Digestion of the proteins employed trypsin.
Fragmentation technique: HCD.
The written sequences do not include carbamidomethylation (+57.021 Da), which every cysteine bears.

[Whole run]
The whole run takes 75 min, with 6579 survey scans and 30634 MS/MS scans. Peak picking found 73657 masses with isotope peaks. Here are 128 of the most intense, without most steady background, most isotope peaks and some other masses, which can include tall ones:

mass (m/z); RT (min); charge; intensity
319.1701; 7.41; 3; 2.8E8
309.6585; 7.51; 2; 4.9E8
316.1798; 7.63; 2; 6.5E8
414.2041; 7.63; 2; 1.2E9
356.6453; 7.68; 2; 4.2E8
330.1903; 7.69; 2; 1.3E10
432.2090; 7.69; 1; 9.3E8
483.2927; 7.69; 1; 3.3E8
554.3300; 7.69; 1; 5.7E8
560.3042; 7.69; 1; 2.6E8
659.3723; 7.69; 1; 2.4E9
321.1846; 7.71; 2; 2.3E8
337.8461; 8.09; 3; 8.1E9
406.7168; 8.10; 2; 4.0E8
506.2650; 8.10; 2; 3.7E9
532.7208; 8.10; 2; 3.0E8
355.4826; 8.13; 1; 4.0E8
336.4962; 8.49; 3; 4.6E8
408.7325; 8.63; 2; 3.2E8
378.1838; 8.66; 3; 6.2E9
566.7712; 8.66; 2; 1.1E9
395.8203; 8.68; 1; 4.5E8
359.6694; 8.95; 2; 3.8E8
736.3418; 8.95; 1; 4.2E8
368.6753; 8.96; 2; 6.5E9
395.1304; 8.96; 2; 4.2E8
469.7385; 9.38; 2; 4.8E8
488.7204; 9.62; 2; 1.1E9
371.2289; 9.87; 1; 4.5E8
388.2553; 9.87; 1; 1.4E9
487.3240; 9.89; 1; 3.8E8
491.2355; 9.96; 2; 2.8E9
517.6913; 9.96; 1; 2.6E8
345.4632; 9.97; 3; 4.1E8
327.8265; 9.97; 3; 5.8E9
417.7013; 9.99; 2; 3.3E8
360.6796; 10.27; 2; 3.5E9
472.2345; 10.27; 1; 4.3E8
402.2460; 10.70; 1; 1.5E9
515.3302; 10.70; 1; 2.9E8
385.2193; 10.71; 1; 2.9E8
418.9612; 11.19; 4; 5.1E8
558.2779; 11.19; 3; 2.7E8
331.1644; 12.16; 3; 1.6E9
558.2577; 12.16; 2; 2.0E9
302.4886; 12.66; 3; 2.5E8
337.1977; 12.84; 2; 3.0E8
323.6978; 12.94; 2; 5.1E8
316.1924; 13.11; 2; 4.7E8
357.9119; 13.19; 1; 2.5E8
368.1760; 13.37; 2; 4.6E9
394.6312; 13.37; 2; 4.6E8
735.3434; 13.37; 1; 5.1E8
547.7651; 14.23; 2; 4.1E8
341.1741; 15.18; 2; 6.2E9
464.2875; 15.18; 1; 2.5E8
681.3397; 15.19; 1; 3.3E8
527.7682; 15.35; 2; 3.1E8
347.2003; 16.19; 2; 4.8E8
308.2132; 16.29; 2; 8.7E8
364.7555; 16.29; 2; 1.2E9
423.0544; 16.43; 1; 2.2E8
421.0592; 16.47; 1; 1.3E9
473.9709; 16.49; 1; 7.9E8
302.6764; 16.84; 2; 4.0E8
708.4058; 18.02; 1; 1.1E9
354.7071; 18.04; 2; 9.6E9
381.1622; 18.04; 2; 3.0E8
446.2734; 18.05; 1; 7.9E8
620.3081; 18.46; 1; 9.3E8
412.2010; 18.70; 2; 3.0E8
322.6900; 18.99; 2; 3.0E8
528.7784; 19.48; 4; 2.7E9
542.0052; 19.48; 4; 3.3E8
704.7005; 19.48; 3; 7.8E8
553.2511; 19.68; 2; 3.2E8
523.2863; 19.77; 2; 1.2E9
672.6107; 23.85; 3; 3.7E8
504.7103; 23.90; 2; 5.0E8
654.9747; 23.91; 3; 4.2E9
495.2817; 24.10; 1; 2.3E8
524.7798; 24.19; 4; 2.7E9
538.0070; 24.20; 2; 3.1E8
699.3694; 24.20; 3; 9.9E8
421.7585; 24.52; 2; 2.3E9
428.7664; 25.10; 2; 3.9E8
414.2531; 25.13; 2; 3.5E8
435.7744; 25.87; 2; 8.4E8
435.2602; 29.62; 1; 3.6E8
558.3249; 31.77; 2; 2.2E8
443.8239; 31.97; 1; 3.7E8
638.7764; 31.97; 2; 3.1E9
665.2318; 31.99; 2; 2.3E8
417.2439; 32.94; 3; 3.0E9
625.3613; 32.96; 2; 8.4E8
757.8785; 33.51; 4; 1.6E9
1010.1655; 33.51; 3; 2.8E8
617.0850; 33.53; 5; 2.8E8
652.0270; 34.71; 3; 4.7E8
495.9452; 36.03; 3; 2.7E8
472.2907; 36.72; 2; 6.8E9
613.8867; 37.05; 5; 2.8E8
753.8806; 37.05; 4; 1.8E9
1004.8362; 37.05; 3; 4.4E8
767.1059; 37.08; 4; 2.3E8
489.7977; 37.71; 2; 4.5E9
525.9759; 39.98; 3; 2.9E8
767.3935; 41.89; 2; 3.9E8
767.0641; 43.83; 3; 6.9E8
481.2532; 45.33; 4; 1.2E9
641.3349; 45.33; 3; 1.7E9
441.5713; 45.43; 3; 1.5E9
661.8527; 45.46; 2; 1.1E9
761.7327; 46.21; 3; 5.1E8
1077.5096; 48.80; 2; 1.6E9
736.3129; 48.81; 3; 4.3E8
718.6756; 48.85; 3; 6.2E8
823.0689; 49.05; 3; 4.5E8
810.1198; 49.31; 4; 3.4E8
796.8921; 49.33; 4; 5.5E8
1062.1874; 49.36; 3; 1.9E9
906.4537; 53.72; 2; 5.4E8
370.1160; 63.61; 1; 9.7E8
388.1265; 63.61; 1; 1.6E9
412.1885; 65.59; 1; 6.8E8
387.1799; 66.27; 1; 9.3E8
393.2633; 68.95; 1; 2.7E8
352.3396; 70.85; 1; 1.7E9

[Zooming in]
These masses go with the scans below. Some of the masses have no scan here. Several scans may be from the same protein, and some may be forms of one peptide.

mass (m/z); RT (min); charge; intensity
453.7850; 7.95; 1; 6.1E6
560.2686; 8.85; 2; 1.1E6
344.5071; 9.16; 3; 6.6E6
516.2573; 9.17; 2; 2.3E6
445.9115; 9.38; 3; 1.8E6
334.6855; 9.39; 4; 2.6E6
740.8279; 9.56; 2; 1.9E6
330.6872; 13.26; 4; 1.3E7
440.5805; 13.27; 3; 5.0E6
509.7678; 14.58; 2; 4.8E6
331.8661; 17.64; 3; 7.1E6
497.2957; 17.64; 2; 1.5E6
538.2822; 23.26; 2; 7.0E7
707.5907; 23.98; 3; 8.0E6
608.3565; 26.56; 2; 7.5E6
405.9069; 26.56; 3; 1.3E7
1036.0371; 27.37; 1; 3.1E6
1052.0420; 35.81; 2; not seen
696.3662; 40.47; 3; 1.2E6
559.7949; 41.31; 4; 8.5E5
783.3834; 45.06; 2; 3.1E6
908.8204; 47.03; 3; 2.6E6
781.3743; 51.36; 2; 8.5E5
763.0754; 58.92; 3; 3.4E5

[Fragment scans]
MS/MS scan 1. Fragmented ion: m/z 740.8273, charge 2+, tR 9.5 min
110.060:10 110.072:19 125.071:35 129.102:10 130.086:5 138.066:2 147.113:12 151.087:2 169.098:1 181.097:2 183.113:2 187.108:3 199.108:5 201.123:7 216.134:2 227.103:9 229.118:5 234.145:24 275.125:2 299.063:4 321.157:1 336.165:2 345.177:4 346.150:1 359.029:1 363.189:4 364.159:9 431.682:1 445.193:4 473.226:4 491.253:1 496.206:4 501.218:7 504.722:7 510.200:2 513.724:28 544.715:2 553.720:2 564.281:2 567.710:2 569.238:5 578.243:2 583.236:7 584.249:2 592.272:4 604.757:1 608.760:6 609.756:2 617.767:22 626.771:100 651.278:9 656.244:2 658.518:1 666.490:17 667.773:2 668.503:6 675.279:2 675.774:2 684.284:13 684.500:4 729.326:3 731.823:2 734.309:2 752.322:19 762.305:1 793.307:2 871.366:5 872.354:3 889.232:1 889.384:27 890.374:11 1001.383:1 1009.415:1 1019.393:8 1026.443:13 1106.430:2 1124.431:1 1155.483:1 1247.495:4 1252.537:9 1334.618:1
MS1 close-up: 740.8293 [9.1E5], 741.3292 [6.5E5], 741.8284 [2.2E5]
Best candidate: unknown

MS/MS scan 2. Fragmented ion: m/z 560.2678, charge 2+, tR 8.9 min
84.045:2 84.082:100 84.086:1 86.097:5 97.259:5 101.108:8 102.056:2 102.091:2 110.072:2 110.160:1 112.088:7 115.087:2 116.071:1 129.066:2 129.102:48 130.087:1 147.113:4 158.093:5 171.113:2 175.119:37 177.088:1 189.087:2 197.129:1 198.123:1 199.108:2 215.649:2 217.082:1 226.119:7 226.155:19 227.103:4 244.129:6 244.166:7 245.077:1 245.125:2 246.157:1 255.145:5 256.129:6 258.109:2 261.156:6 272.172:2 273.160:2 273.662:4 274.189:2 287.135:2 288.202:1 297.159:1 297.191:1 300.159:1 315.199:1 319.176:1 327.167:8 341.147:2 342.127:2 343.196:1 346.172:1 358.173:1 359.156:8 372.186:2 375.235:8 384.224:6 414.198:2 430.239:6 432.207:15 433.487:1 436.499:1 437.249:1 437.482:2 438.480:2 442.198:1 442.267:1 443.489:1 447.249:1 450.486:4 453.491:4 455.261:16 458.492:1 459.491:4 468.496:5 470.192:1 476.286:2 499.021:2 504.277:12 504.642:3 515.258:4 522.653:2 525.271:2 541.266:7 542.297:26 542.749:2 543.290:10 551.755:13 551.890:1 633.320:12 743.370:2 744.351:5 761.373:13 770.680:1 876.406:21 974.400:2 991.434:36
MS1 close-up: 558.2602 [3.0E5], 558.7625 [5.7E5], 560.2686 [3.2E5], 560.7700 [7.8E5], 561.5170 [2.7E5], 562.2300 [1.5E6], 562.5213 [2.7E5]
Best candidate: KDDQEETVR, probability 99%
Peak annotations: 175.119 y1, 274.189 y2, 375.235 y3, 504.277 y4, 633.320 y5, 761.373 y6, 876.406 y7, 991.434 y8, 244.129 b2, 359.156 b3, 158.093 y1-NH3, 743.370 y6-H2O, 744.351 y6-NH3, 372.186 y6-H2O^2, 974.400 y8-NH3, 226.119 b2-H2O, 227.103 b2-NH3, 341.147 b3-H2O, 342.127 b3-NH3, 470.192 b4-NH3, 101.108 a1, 551.755 precursor-NH3^2, 84.045 immonium E-H2O, 84.082 immonium K-NH3, 102.056 immonium E, 112.088 immonium R-NH3

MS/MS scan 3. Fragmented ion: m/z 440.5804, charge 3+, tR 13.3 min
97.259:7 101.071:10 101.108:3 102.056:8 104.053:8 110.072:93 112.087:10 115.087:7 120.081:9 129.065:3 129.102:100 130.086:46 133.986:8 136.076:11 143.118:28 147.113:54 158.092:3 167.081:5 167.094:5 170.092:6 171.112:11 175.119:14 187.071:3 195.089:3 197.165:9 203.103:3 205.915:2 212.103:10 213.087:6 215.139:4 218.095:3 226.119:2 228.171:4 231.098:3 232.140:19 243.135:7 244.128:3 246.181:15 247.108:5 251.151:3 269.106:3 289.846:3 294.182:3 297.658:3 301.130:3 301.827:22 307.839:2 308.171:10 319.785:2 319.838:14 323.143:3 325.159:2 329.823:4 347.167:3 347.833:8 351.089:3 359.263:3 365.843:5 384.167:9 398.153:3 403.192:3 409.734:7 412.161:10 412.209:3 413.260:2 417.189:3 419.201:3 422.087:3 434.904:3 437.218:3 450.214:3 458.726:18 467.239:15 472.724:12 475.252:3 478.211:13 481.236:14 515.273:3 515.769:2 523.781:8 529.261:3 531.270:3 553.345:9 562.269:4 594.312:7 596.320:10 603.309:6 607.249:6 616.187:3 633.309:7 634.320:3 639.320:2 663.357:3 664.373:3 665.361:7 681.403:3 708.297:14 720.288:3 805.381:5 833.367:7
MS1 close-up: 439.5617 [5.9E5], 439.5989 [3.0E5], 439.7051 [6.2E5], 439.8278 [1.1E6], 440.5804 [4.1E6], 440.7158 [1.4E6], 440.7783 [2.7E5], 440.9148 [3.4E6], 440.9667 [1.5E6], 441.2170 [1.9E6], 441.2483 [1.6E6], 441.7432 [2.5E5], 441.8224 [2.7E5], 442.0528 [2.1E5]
Best candidate: KLEMHQGHLVK, probability 99%
Peak annotations: 147.113 y1, 246.181 y2, 359.263 y3, 553.345 y5, 681.403 y6, 409.734 y7^2, 475.252 y8^2, 596.320 y10^2, 639.320 b5, 481.236 b8^2, 129.102 y1-H2O, 130.086 y1-NH3, 228.171 y2-H2O, 664.373 y6-NH3, 472.724 b8-NH3^2, 529.261 b9-NH3^2, 101.108 a1, 434.904 precursor-NH3^3, 308.171 int(GHL), 323.143 int(HQG), 101.071 immonium Q, 102.056 immonium E, 104.053 immonium M, 110.072 immonium H

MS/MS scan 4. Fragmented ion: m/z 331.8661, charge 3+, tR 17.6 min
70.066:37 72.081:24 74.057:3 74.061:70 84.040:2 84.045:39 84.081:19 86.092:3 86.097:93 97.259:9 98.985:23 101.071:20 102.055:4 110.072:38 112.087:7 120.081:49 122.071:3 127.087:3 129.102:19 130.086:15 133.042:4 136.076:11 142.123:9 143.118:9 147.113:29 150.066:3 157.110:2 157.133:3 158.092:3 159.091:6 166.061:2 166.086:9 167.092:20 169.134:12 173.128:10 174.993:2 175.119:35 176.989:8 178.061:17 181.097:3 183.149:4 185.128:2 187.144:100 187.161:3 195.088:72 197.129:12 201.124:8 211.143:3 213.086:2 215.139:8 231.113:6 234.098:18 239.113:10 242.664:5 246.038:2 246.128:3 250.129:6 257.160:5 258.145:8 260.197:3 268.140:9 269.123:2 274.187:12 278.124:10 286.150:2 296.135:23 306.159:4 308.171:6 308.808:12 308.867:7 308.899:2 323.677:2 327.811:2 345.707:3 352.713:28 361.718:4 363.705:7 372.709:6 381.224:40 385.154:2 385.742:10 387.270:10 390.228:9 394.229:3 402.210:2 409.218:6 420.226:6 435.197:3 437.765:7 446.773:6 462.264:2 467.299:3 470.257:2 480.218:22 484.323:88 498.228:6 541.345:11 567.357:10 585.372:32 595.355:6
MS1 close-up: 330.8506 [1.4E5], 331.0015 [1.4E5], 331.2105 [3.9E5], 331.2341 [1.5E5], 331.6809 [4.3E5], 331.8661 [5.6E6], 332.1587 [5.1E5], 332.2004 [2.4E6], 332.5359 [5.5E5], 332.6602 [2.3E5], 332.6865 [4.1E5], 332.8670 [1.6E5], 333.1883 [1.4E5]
Best candidate: TIGHTPLVR, probability 99%
Peak annotations: 175.119 y1, 274.187 y2, 387.270 y3, 484.323 y4, 242.664 y4^2, 585.372 y5, 361.718 y6^2, 390.228 y7^2, 446.773 y8^2, 215.139 b2, 409.218 b4, 157.110 y1-H2O, 158.092 y1-NH3, 257.160 y2-NH3, 467.299 y4-NH3, 567.357 y5-H2O, 352.713 y6-H2O^2, 381.224 y7-H2O^2, 437.765 y8-H2O^2, 197.129 b2-H2O, 74.061 a1, 187.144 a2, 167.092 int(GH-CO), 183.149 int(PL-CO), 195.088 int(GH), 211.143 int(PL), 239.113 int(HT), 278.124 int(GHT-H2O), 296.135 int(GHT), 308.171 int(IGH), 70.066 immonium P, 72.081 immonium V, 86.097 immonium L/I, 110.072 immonium H, 112.087 immonium R-NH3

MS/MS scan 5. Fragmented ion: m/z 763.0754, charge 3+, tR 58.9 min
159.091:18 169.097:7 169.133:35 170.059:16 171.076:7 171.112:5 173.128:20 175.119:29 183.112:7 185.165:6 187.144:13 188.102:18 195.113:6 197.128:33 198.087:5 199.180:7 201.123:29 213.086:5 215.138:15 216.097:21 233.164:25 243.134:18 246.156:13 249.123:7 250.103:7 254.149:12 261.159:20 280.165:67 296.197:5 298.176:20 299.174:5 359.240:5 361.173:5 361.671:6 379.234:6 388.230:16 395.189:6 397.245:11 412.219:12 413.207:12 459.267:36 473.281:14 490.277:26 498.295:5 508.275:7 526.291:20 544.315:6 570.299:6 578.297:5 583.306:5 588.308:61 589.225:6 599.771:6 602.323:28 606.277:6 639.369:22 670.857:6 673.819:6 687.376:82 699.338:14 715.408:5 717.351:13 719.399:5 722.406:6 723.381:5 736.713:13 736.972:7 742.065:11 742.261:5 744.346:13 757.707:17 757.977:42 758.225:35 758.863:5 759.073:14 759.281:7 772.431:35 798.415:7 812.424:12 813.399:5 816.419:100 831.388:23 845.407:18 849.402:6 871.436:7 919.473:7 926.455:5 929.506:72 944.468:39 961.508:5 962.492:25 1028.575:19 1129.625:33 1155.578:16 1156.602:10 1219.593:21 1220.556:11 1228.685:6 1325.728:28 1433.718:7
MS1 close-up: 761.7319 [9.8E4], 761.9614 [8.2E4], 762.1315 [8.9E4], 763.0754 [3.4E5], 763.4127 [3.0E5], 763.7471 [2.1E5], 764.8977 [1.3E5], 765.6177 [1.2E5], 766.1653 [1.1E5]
Best candidate: IFTEDGVSIPVTVIEVEANRV, probability 99%
Peak annotations: 388.230 y3, 459.267 y4, 588.308 y5, 687.376 y6, 816.419 y7, 929.506 y8, 1028.575 y9, 1129.625 y10, 1228.685 y11, 1325.728 y12, 261.159 b2, 606.277 b5, 849.402 b8, 962.492 b9, 570.299 y5-H2O, 798.415 y7-H2O, 744.346 b7-H2O, 831.388 b8-H2O, 944.468 b9-H2O, 233.164 a2, 280.165 int(SIP-H2O), 298.176 int(SIP), 397.245 int(VSIP), 639.369 int(PVTVIE)

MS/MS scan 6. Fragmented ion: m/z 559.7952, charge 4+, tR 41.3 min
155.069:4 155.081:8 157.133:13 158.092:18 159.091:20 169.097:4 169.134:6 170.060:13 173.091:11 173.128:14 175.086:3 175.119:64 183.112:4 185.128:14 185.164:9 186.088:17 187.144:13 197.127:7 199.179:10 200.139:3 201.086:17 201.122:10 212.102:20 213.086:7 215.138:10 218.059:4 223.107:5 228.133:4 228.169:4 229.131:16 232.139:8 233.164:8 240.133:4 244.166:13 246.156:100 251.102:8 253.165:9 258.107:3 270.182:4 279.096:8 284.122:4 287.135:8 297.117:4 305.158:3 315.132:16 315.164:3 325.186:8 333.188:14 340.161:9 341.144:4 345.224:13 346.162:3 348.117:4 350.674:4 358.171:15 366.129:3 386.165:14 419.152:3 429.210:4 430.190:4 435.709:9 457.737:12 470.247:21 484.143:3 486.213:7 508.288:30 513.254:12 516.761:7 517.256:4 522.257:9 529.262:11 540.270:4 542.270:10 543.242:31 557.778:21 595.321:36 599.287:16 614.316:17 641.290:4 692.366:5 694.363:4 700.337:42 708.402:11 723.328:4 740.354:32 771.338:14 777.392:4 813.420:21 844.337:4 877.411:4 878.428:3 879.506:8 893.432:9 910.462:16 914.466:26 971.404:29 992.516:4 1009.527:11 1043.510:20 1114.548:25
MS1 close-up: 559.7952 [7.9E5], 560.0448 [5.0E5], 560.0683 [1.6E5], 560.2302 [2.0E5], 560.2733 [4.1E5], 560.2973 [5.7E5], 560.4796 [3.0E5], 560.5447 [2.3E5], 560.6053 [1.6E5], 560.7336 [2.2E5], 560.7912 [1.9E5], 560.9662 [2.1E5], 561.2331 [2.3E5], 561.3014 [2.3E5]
Best candidate: VKEGDPNLGVIAETLTEHGTR, probability 99%
Peak annotations: 175.119 y1, 333.188 y3, 470.247 y4, 599.287 y5, 700.337 y6, 350.674 y6^2, 813.420 y7, 914.466 y8, 457.737 y8^2, 1043.510 y9, 522.257 y9^2, 1114.548 y10, 557.778 y10^2, 614.316 y11^2, 692.366 y13^2, 228.169 b2, 529.262 b5, 740.354 b7, 910.462 b9, 1009.527 b10, 158.092 y1-NH3, 513.254 y9-H2O^2, 723.328 b7-NH3, 893.432 b9-NH3, 992.516 b10-NH3, 270.182 int(LGV), 315.164 int(KEG), 325.186 int(PNL), 430.190 int(KEGD)

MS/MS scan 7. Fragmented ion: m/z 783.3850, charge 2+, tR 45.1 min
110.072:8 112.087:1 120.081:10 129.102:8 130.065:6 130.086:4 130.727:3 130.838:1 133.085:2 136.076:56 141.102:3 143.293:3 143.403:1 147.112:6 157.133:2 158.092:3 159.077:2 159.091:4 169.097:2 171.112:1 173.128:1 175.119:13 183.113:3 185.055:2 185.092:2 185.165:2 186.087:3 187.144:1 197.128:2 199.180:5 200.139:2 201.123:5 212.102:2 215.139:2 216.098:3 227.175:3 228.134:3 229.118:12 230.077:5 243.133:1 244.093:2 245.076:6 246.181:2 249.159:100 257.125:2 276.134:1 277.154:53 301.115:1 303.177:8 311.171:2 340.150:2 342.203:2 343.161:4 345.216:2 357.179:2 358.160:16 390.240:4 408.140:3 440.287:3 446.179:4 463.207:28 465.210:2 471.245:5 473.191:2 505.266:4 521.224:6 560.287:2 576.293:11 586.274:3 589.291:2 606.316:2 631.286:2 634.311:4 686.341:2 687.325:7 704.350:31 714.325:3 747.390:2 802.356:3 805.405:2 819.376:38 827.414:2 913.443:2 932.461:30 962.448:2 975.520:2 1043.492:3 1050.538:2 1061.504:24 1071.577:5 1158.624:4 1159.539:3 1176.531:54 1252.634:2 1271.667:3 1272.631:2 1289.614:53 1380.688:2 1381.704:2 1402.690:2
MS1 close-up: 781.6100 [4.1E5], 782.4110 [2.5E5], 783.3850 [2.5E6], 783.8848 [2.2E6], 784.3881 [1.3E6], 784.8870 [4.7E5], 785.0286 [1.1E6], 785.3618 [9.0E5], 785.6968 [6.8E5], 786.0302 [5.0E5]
Best candidate: unknown

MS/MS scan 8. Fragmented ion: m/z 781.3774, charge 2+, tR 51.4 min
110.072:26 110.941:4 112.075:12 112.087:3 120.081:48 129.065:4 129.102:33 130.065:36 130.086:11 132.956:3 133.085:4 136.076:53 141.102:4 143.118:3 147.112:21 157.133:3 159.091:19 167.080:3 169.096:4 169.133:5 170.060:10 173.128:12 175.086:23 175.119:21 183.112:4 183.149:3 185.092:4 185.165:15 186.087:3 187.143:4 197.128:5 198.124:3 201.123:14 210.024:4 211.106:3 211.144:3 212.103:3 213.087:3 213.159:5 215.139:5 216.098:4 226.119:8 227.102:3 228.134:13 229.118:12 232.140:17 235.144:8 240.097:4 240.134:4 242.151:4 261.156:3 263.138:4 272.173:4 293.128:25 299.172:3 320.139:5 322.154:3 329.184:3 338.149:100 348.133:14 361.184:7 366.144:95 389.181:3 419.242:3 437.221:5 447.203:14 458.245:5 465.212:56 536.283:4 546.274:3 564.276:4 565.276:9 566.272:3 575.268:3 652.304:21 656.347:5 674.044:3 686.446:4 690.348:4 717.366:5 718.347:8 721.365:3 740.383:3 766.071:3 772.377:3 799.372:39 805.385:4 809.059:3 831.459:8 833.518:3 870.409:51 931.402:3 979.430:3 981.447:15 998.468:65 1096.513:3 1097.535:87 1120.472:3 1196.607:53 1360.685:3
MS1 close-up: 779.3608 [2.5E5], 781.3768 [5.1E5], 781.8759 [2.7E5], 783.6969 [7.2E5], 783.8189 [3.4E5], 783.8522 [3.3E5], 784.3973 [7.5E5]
Best candidate: W(+15.99)YVVQAFSGFEGR, probability 60%
Peak annotations: 175.119 y1, 232.140 y2, 361.184 y3, 565.276 y5, 652.304 y6, 799.372 y7, 870.409 y8, 998.468 y9, 1097.535 y10, 1196.607 y11, 366.144 b2, 465.212 b3, 564.276 b4, 981.447 y9-NH3, 348.133 b2-H2O, 447.203 b3-H2O, 546.274 b4-H2O, 175.086 a1, 338.149 a2, 437.221 a3, 536.283 a4, 228.134 int(VQ), 235.144 int(YV-CO), 263.138 int(YV), 299.172 int(VQA), 112.087 immonium R-NH3, 120.081 immonium F, 136.076 immonium Y, 159.091 immonium W

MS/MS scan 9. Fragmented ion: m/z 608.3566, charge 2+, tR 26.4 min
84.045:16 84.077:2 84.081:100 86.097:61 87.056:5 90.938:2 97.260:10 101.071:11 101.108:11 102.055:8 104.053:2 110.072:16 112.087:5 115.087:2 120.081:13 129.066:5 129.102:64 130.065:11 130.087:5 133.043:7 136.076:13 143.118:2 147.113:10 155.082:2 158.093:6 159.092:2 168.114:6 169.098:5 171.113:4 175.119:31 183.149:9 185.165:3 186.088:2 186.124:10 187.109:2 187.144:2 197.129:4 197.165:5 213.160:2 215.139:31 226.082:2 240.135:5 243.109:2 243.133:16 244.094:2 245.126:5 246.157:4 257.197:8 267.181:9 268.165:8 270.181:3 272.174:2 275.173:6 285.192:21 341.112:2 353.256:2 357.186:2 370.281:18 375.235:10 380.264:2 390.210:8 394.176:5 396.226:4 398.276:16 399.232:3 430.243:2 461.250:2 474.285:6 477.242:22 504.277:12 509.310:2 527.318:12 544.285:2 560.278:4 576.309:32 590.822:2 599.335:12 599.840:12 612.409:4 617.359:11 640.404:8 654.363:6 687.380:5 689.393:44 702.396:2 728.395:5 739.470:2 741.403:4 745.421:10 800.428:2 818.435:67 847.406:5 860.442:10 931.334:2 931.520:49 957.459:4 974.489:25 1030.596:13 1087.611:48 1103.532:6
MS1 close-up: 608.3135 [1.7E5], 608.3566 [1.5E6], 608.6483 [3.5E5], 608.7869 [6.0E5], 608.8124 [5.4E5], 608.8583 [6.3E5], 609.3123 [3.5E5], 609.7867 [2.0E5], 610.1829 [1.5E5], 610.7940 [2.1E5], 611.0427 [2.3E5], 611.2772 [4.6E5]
Best candidate: KGVIEIVSGASR, probability 99%
Peak annotations: 175.119 y1, 390.210 y4, 477.242 y5, 576.309 y6, 689.393 y7, 818.435 y8, 931.520 y9, 1030.596 y10, 1087.611 y11, 186.124 b2, 285.192 b3, 398.276 b4, 527.318 b5, 640.404 b6, 739.470 b7, 158.093 y1-NH3, 245.126 y2-NH3, 800.428 y8-H2O, 168.114 b2-H2O, 169.098 b2-NH3, 267.181 b3-H2O, 268.165 b3-NH3, 380.264 b4-H2O, 509.310 b5-H2O, 101.108 a1, 257.197 a3, 370.281 a4, 612.409 a6, 599.840 precursor-NH3^2, 101.071 int(GA-CO), 129.066 int(GA), 185.165 int(VI-CO), 187.109 int(VS), 213.160 int(VI), 215.139 int(IE-CO), 243.133 int(IE), 270.181 int(GVI), 84.045 immonium E-H2O, 84.081 immonium K-NH3, 86.097 immonium L/I, 102.055 immonium E, 112.087 immonium R-NH3

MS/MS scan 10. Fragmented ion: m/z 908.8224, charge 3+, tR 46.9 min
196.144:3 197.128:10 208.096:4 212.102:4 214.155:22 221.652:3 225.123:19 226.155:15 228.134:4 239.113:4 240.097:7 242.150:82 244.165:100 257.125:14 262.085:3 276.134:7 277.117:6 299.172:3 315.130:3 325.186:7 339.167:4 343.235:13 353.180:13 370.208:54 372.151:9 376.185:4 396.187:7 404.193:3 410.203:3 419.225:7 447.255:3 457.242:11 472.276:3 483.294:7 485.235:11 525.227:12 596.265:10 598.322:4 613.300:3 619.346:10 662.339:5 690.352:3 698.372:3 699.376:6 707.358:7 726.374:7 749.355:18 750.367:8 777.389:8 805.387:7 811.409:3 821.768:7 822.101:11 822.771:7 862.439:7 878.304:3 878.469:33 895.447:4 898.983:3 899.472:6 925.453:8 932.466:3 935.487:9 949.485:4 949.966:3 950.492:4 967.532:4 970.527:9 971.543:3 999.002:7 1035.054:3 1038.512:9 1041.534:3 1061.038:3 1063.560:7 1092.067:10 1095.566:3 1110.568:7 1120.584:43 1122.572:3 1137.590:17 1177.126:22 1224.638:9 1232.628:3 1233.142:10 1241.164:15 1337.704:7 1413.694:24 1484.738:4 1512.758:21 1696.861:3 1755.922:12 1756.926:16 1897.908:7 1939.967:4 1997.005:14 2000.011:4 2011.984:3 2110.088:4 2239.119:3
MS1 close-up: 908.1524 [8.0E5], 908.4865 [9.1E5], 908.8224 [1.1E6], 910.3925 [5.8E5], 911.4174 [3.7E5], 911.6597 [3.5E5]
Best candidate: LQELGGGEAIPLEGREENIVFEVPK via the M+1 peak, probability 90%
Peak annotations: 244.165 y2, 343.235 y3, 472.276 y4, 619.346 y5, 1755.922 y15, 878.469 y15^2, 970.527 y17^2, 1035.054 y18^2, 1063.560 y19^2, 1092.067 y20^2, 1120.584 y21^2, 1177.126 y22^2, 242.150 b2, 598.322 b6, 226.155 y2-H2O, 1232.628 y23-H2O^2, 1233.142 y23-NH3^2, 225.123 b2-NH3, 353.180 b3-H2O, 950.492 b10-H2O, 214.155 a2, 197.128 int(VP), 228.134 int(NI), 277.117 int(FE), 315.130 int(GGEA), 376.185 int(VFE), 1756.926 y15 iso1

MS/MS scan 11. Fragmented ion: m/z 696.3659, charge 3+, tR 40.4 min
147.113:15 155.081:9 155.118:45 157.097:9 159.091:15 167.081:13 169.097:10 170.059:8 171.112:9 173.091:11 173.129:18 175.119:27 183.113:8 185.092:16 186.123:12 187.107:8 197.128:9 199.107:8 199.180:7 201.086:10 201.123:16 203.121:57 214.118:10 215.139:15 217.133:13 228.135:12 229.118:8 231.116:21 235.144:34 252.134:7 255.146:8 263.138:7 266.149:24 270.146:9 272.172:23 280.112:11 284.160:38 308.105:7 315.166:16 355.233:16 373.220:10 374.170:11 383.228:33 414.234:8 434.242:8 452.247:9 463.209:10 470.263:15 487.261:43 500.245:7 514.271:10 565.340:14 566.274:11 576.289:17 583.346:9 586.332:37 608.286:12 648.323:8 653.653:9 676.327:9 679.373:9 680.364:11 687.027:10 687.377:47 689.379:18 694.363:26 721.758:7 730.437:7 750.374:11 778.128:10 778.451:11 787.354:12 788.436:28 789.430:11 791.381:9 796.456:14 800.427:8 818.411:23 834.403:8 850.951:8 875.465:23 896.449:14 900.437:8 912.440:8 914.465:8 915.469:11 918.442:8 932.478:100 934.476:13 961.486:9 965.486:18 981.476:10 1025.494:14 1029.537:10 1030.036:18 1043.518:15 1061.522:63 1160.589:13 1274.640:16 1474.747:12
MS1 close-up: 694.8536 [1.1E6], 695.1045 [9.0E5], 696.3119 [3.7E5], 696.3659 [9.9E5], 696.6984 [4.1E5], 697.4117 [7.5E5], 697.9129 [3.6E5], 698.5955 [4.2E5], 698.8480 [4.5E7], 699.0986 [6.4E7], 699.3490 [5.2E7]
Best candidate: VMPSVVSINVEGSTTVNTPR, probability 99%
Peak annotations: 175.119 y1, 272.172 y2, 373.220 y3, 487.261 y4, 586.332 y5, 687.377 y6, 788.436 y7, 875.465 y8, 932.478 y9, 1061.522 y10, 1160.589 y11, 1274.640 y12, 694.363 y13^2, 1474.747 y14, 231.116 b2, 514.271 b5, 255.146 y2-NH3, 914.465 y9-H2O, 1043.518 y10-H2O, 203.121 a2, 266.149 int(PSV-H2O), 284.160 int(PSV), 315.166 int(SIN), 383.228 int(PSVV), 414.234 int(VSIN), 470.263 int(PSVVS), 583.346 int(PSVVSI)

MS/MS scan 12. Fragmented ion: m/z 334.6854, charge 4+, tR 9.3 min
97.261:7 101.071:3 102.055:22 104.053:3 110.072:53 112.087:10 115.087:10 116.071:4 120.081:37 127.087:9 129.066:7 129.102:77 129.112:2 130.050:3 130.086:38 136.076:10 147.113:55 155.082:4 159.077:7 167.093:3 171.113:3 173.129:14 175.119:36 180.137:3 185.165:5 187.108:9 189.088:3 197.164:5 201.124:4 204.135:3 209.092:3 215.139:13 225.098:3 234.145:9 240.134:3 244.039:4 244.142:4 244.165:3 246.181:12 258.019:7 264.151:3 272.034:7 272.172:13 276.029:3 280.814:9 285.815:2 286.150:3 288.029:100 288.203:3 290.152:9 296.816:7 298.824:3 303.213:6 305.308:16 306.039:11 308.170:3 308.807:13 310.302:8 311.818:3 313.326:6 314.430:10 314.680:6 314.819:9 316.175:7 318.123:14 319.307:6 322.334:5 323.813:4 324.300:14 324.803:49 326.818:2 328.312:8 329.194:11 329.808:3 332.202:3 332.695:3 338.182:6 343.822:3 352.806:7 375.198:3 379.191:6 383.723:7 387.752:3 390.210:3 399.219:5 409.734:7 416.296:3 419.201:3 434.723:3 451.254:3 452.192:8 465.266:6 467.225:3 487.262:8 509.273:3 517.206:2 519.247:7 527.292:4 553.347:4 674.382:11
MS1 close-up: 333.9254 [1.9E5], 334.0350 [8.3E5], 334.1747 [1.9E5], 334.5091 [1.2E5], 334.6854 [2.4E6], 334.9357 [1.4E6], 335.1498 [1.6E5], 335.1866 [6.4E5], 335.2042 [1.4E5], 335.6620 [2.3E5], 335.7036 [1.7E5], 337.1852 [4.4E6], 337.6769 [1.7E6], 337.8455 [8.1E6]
Against scan 3, the neutral mass is about 15.99 Da heavier. Shared peaks include scan 3's y1, y2, y5 and y7^2.
Best candidate: KLEM(+15.99)HQGHLVK, probability 95%
Peak annotations: 147.113 y1, 246.181 y2, 180.137 y3^2, 553.347 y5, 409.734 y7^2, 129.102 y1-H2O, 130.086 y1-NH3, 332.695 y6-NH3^2, 101.071 immonium Q, 102.055 immonium E, 104.053 immonium M, 110.072 immonium H

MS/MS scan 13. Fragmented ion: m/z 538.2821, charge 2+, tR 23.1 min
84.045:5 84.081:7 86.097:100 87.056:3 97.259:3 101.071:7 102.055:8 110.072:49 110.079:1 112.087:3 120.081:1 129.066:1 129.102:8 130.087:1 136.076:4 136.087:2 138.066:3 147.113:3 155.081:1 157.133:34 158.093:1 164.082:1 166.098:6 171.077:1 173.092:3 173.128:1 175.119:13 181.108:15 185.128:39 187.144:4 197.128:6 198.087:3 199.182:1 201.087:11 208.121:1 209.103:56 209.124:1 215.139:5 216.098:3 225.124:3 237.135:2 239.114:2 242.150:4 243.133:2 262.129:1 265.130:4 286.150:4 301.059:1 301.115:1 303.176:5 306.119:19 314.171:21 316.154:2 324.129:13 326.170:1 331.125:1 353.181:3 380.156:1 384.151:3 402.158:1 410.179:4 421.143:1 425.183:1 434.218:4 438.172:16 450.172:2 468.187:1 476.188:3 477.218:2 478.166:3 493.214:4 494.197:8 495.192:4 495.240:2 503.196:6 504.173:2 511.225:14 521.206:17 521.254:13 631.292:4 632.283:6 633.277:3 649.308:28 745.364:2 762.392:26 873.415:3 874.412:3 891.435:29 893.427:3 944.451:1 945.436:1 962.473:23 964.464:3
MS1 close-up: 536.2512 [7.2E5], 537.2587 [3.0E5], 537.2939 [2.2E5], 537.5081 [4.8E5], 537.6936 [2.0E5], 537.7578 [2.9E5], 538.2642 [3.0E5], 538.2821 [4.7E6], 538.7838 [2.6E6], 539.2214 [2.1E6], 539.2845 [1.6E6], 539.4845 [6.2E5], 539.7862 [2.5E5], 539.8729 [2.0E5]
Best candidate: IAELQSMQR, probability 99%
Peak annotations: 175.119 y1, 303.176 y2, 434.218 y3, 521.254 y4, 649.308 y5, 762.392 y6, 891.435 y7, 962.473 y8, 185.128 b2, 314.171 b3, 158.093 y1-NH3, 286.150 y2-NH3, 631.292 y5-H2O, 632.283 y5-NH3, 316.154 y5-H2O^2, 745.364 y6-NH3, 874.412 y7-NH3, 157.133 a2, 173.092 int(AE-CO), 198.087 int(QS-H2O), 201.087 int(AE), 215.139 int(EL-CO), 216.098 int(QS), 225.124 int(EL-H2O), 242.150 int(LQ), 243.133 int(EL), 84.045 immonium E-H2O, 86.097 immonium L/I, 101.071 immonium Q, 102.055 immonium E, 112.087 immonium R-NH3

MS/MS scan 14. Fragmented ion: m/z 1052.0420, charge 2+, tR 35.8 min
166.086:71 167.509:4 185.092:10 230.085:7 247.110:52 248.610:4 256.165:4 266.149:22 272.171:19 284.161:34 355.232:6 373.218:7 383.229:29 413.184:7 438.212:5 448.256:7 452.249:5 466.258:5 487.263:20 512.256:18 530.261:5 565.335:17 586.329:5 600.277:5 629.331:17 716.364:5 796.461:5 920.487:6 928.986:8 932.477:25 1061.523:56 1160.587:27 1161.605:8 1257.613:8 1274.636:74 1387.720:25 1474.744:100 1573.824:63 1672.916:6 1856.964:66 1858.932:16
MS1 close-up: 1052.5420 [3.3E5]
Relative to scan 11, this peptide measures about 15.99 Da heavier. Recurring here: scan 11's y3, y4, y5, y9, y10, y11, y12 and y14. Moved by the same mass: scan 11's b2 to 247.110, b5 to 530.261.
Best candidate: VM(+15.99)PSVVSINVEGSTTVNTPR, probability 99%
Peak annotations: 272.171 y2, 373.218 y3, 487.263 y4, 586.329 y5, 932.477 y9, 1061.523 y10, 1160.587 y11, 1274.636 y12, 1387.720 y13, 1474.744 y14, 1573.824 y15, 1856.964 y18, 928.986 y18^2, 247.110 b2, 530.261 b5, 629.331 b6, 716.364 b7, 1257.613 y12-NH3, 413.184 b4-H2O, 512.256 b5-H2O, 565.335 b6-CH4SO, 185.092 int(PS), 266.149 int(PSV-H2O), 284.161 int(PSV), 383.229 int(PSVV)

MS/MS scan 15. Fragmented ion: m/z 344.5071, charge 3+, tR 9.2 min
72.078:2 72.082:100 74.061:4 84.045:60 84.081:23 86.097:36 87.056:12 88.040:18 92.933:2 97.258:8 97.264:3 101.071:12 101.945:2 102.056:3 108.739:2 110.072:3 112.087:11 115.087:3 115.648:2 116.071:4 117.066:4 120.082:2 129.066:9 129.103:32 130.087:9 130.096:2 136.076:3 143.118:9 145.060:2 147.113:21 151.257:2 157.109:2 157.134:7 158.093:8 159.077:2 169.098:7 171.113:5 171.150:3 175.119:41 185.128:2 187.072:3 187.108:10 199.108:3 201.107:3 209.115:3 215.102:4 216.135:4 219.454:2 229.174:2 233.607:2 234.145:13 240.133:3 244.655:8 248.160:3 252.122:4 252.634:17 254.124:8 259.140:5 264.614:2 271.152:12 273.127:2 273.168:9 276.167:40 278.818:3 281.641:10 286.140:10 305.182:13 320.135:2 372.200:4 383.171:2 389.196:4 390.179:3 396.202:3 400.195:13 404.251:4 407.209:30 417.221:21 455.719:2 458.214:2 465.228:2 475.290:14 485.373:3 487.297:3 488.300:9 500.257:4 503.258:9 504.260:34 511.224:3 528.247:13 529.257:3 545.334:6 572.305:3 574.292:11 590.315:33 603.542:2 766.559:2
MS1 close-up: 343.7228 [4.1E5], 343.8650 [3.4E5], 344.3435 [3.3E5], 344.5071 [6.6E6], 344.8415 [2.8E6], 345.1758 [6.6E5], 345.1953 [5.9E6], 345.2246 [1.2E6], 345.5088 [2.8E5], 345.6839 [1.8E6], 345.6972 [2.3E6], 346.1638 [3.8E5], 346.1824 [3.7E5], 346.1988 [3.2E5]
Best candidate: NREQPMTR, probability 99%
Peak annotations: 175.119 y1, 276.167 y2, 407.209 y3, 504.260 y4, 252.634 y4^2, 271.152 b2, 400.195 b3, 157.109 y1-H2O, 158.093 y1-NH3, 259.140 y2-NH3, 389.196 y3-H2O, 390.179 y3-NH3, 254.124 b2-NH3, 383.171 b3-NH3, 511.224 b4-NH3, 87.056 a1, 372.200 a3, 74.061 immonium T, 84.045 immonium E-H2O, 101.071 immonium Q, 102.056 immonium E, 112.087 immonium R-NH3

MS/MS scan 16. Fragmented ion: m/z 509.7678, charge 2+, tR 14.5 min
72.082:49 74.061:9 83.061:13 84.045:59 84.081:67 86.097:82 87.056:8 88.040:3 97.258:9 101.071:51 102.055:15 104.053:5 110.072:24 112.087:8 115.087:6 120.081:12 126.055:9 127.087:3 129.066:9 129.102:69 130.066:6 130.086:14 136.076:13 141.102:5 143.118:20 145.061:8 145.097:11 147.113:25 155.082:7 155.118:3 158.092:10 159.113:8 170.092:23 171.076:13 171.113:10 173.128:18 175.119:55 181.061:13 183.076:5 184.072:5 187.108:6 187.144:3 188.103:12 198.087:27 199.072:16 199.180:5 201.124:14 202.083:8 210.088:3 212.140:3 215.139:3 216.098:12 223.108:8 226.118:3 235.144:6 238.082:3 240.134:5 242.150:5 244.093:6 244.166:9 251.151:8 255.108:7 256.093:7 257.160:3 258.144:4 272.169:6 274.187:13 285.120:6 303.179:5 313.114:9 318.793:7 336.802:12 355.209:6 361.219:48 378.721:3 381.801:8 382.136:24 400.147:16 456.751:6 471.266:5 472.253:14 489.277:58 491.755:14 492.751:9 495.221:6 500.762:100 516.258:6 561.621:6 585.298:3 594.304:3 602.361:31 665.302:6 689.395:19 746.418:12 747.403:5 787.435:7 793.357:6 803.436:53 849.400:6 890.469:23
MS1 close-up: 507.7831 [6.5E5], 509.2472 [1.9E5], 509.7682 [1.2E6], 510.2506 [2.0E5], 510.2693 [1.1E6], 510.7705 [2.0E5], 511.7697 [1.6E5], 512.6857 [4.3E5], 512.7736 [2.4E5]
Best candidate: QSGGSLQSVR, probability 99%
Peak annotations: 175.119 y1, 274.187 y2, 361.219 y3, 489.277 y4, 602.361 y5, 689.395 y6, 746.418 y7, 803.436 y8, 890.469 y9, 216.098 b2, 158.092 y1-NH3, 257.160 y2-NH3, 471.266 y4-H2O, 472.253 y4-NH3, 198.087 b2-H2O, 199.072 b2-NH3, 255.108 b3-H2O, 256.093 b3-NH3, 313.114 b4-NH3, 400.147 b5-NH3, 101.071 a1, 188.103 a2, 500.762 precursor-H2O^2, 145.061 int(SG), 159.113 int(SV-CO), 173.128 int(SL-CO), 184.072 int(SGG-H2O), 187.108 int(SV), 201.124 int(SL), 202.083 int(SGG), 240.134 int(GSL-H2O), 242.150 int(LQ), 258.144 int(GSL), 72.082 immonium V, 84.045 immonium Q-NH3, 86.097 immonium L/I, 112.087 immonium R-NH3

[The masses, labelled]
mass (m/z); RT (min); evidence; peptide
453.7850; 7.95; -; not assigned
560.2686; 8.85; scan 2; KDDQEETVR
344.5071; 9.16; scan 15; NREQPMTR
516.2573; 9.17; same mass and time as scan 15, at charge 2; NREQPMTR
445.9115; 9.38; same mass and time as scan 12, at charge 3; KLEM(+15.99)HQGHLVK
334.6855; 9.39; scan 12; KLEM(+15.99)HQGHLVK
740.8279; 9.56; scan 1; not assigned
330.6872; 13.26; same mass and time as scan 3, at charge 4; KLEMHQGHLVK
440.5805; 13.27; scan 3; KLEMHQGHLVK
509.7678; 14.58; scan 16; QSGGSLQSVR
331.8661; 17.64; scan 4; TIGHTPLVR
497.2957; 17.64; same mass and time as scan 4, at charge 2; TIGHTPLVR
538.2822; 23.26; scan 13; IAELQSMQR
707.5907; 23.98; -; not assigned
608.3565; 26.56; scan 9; KGVIEIVSGASR
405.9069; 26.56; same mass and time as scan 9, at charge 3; KGVIEIVSGASR
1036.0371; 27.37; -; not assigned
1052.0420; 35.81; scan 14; VM(+15.99)PSVVSINVEGSTTVNTPR
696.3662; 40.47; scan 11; VMPSVVSINVEGSTTVNTPR
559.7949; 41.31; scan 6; VKEGDPNLGVIAETLTEHGTR
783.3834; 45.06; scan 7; not assigned
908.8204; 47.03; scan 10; LQELGGGEAIPLEGREENIVFEVPK via the M+1 peak
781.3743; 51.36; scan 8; W(+15.99)YVVQAFSGFEGR (uncertain)
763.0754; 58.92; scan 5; IFTEDGVSIPVTVIEVEANRV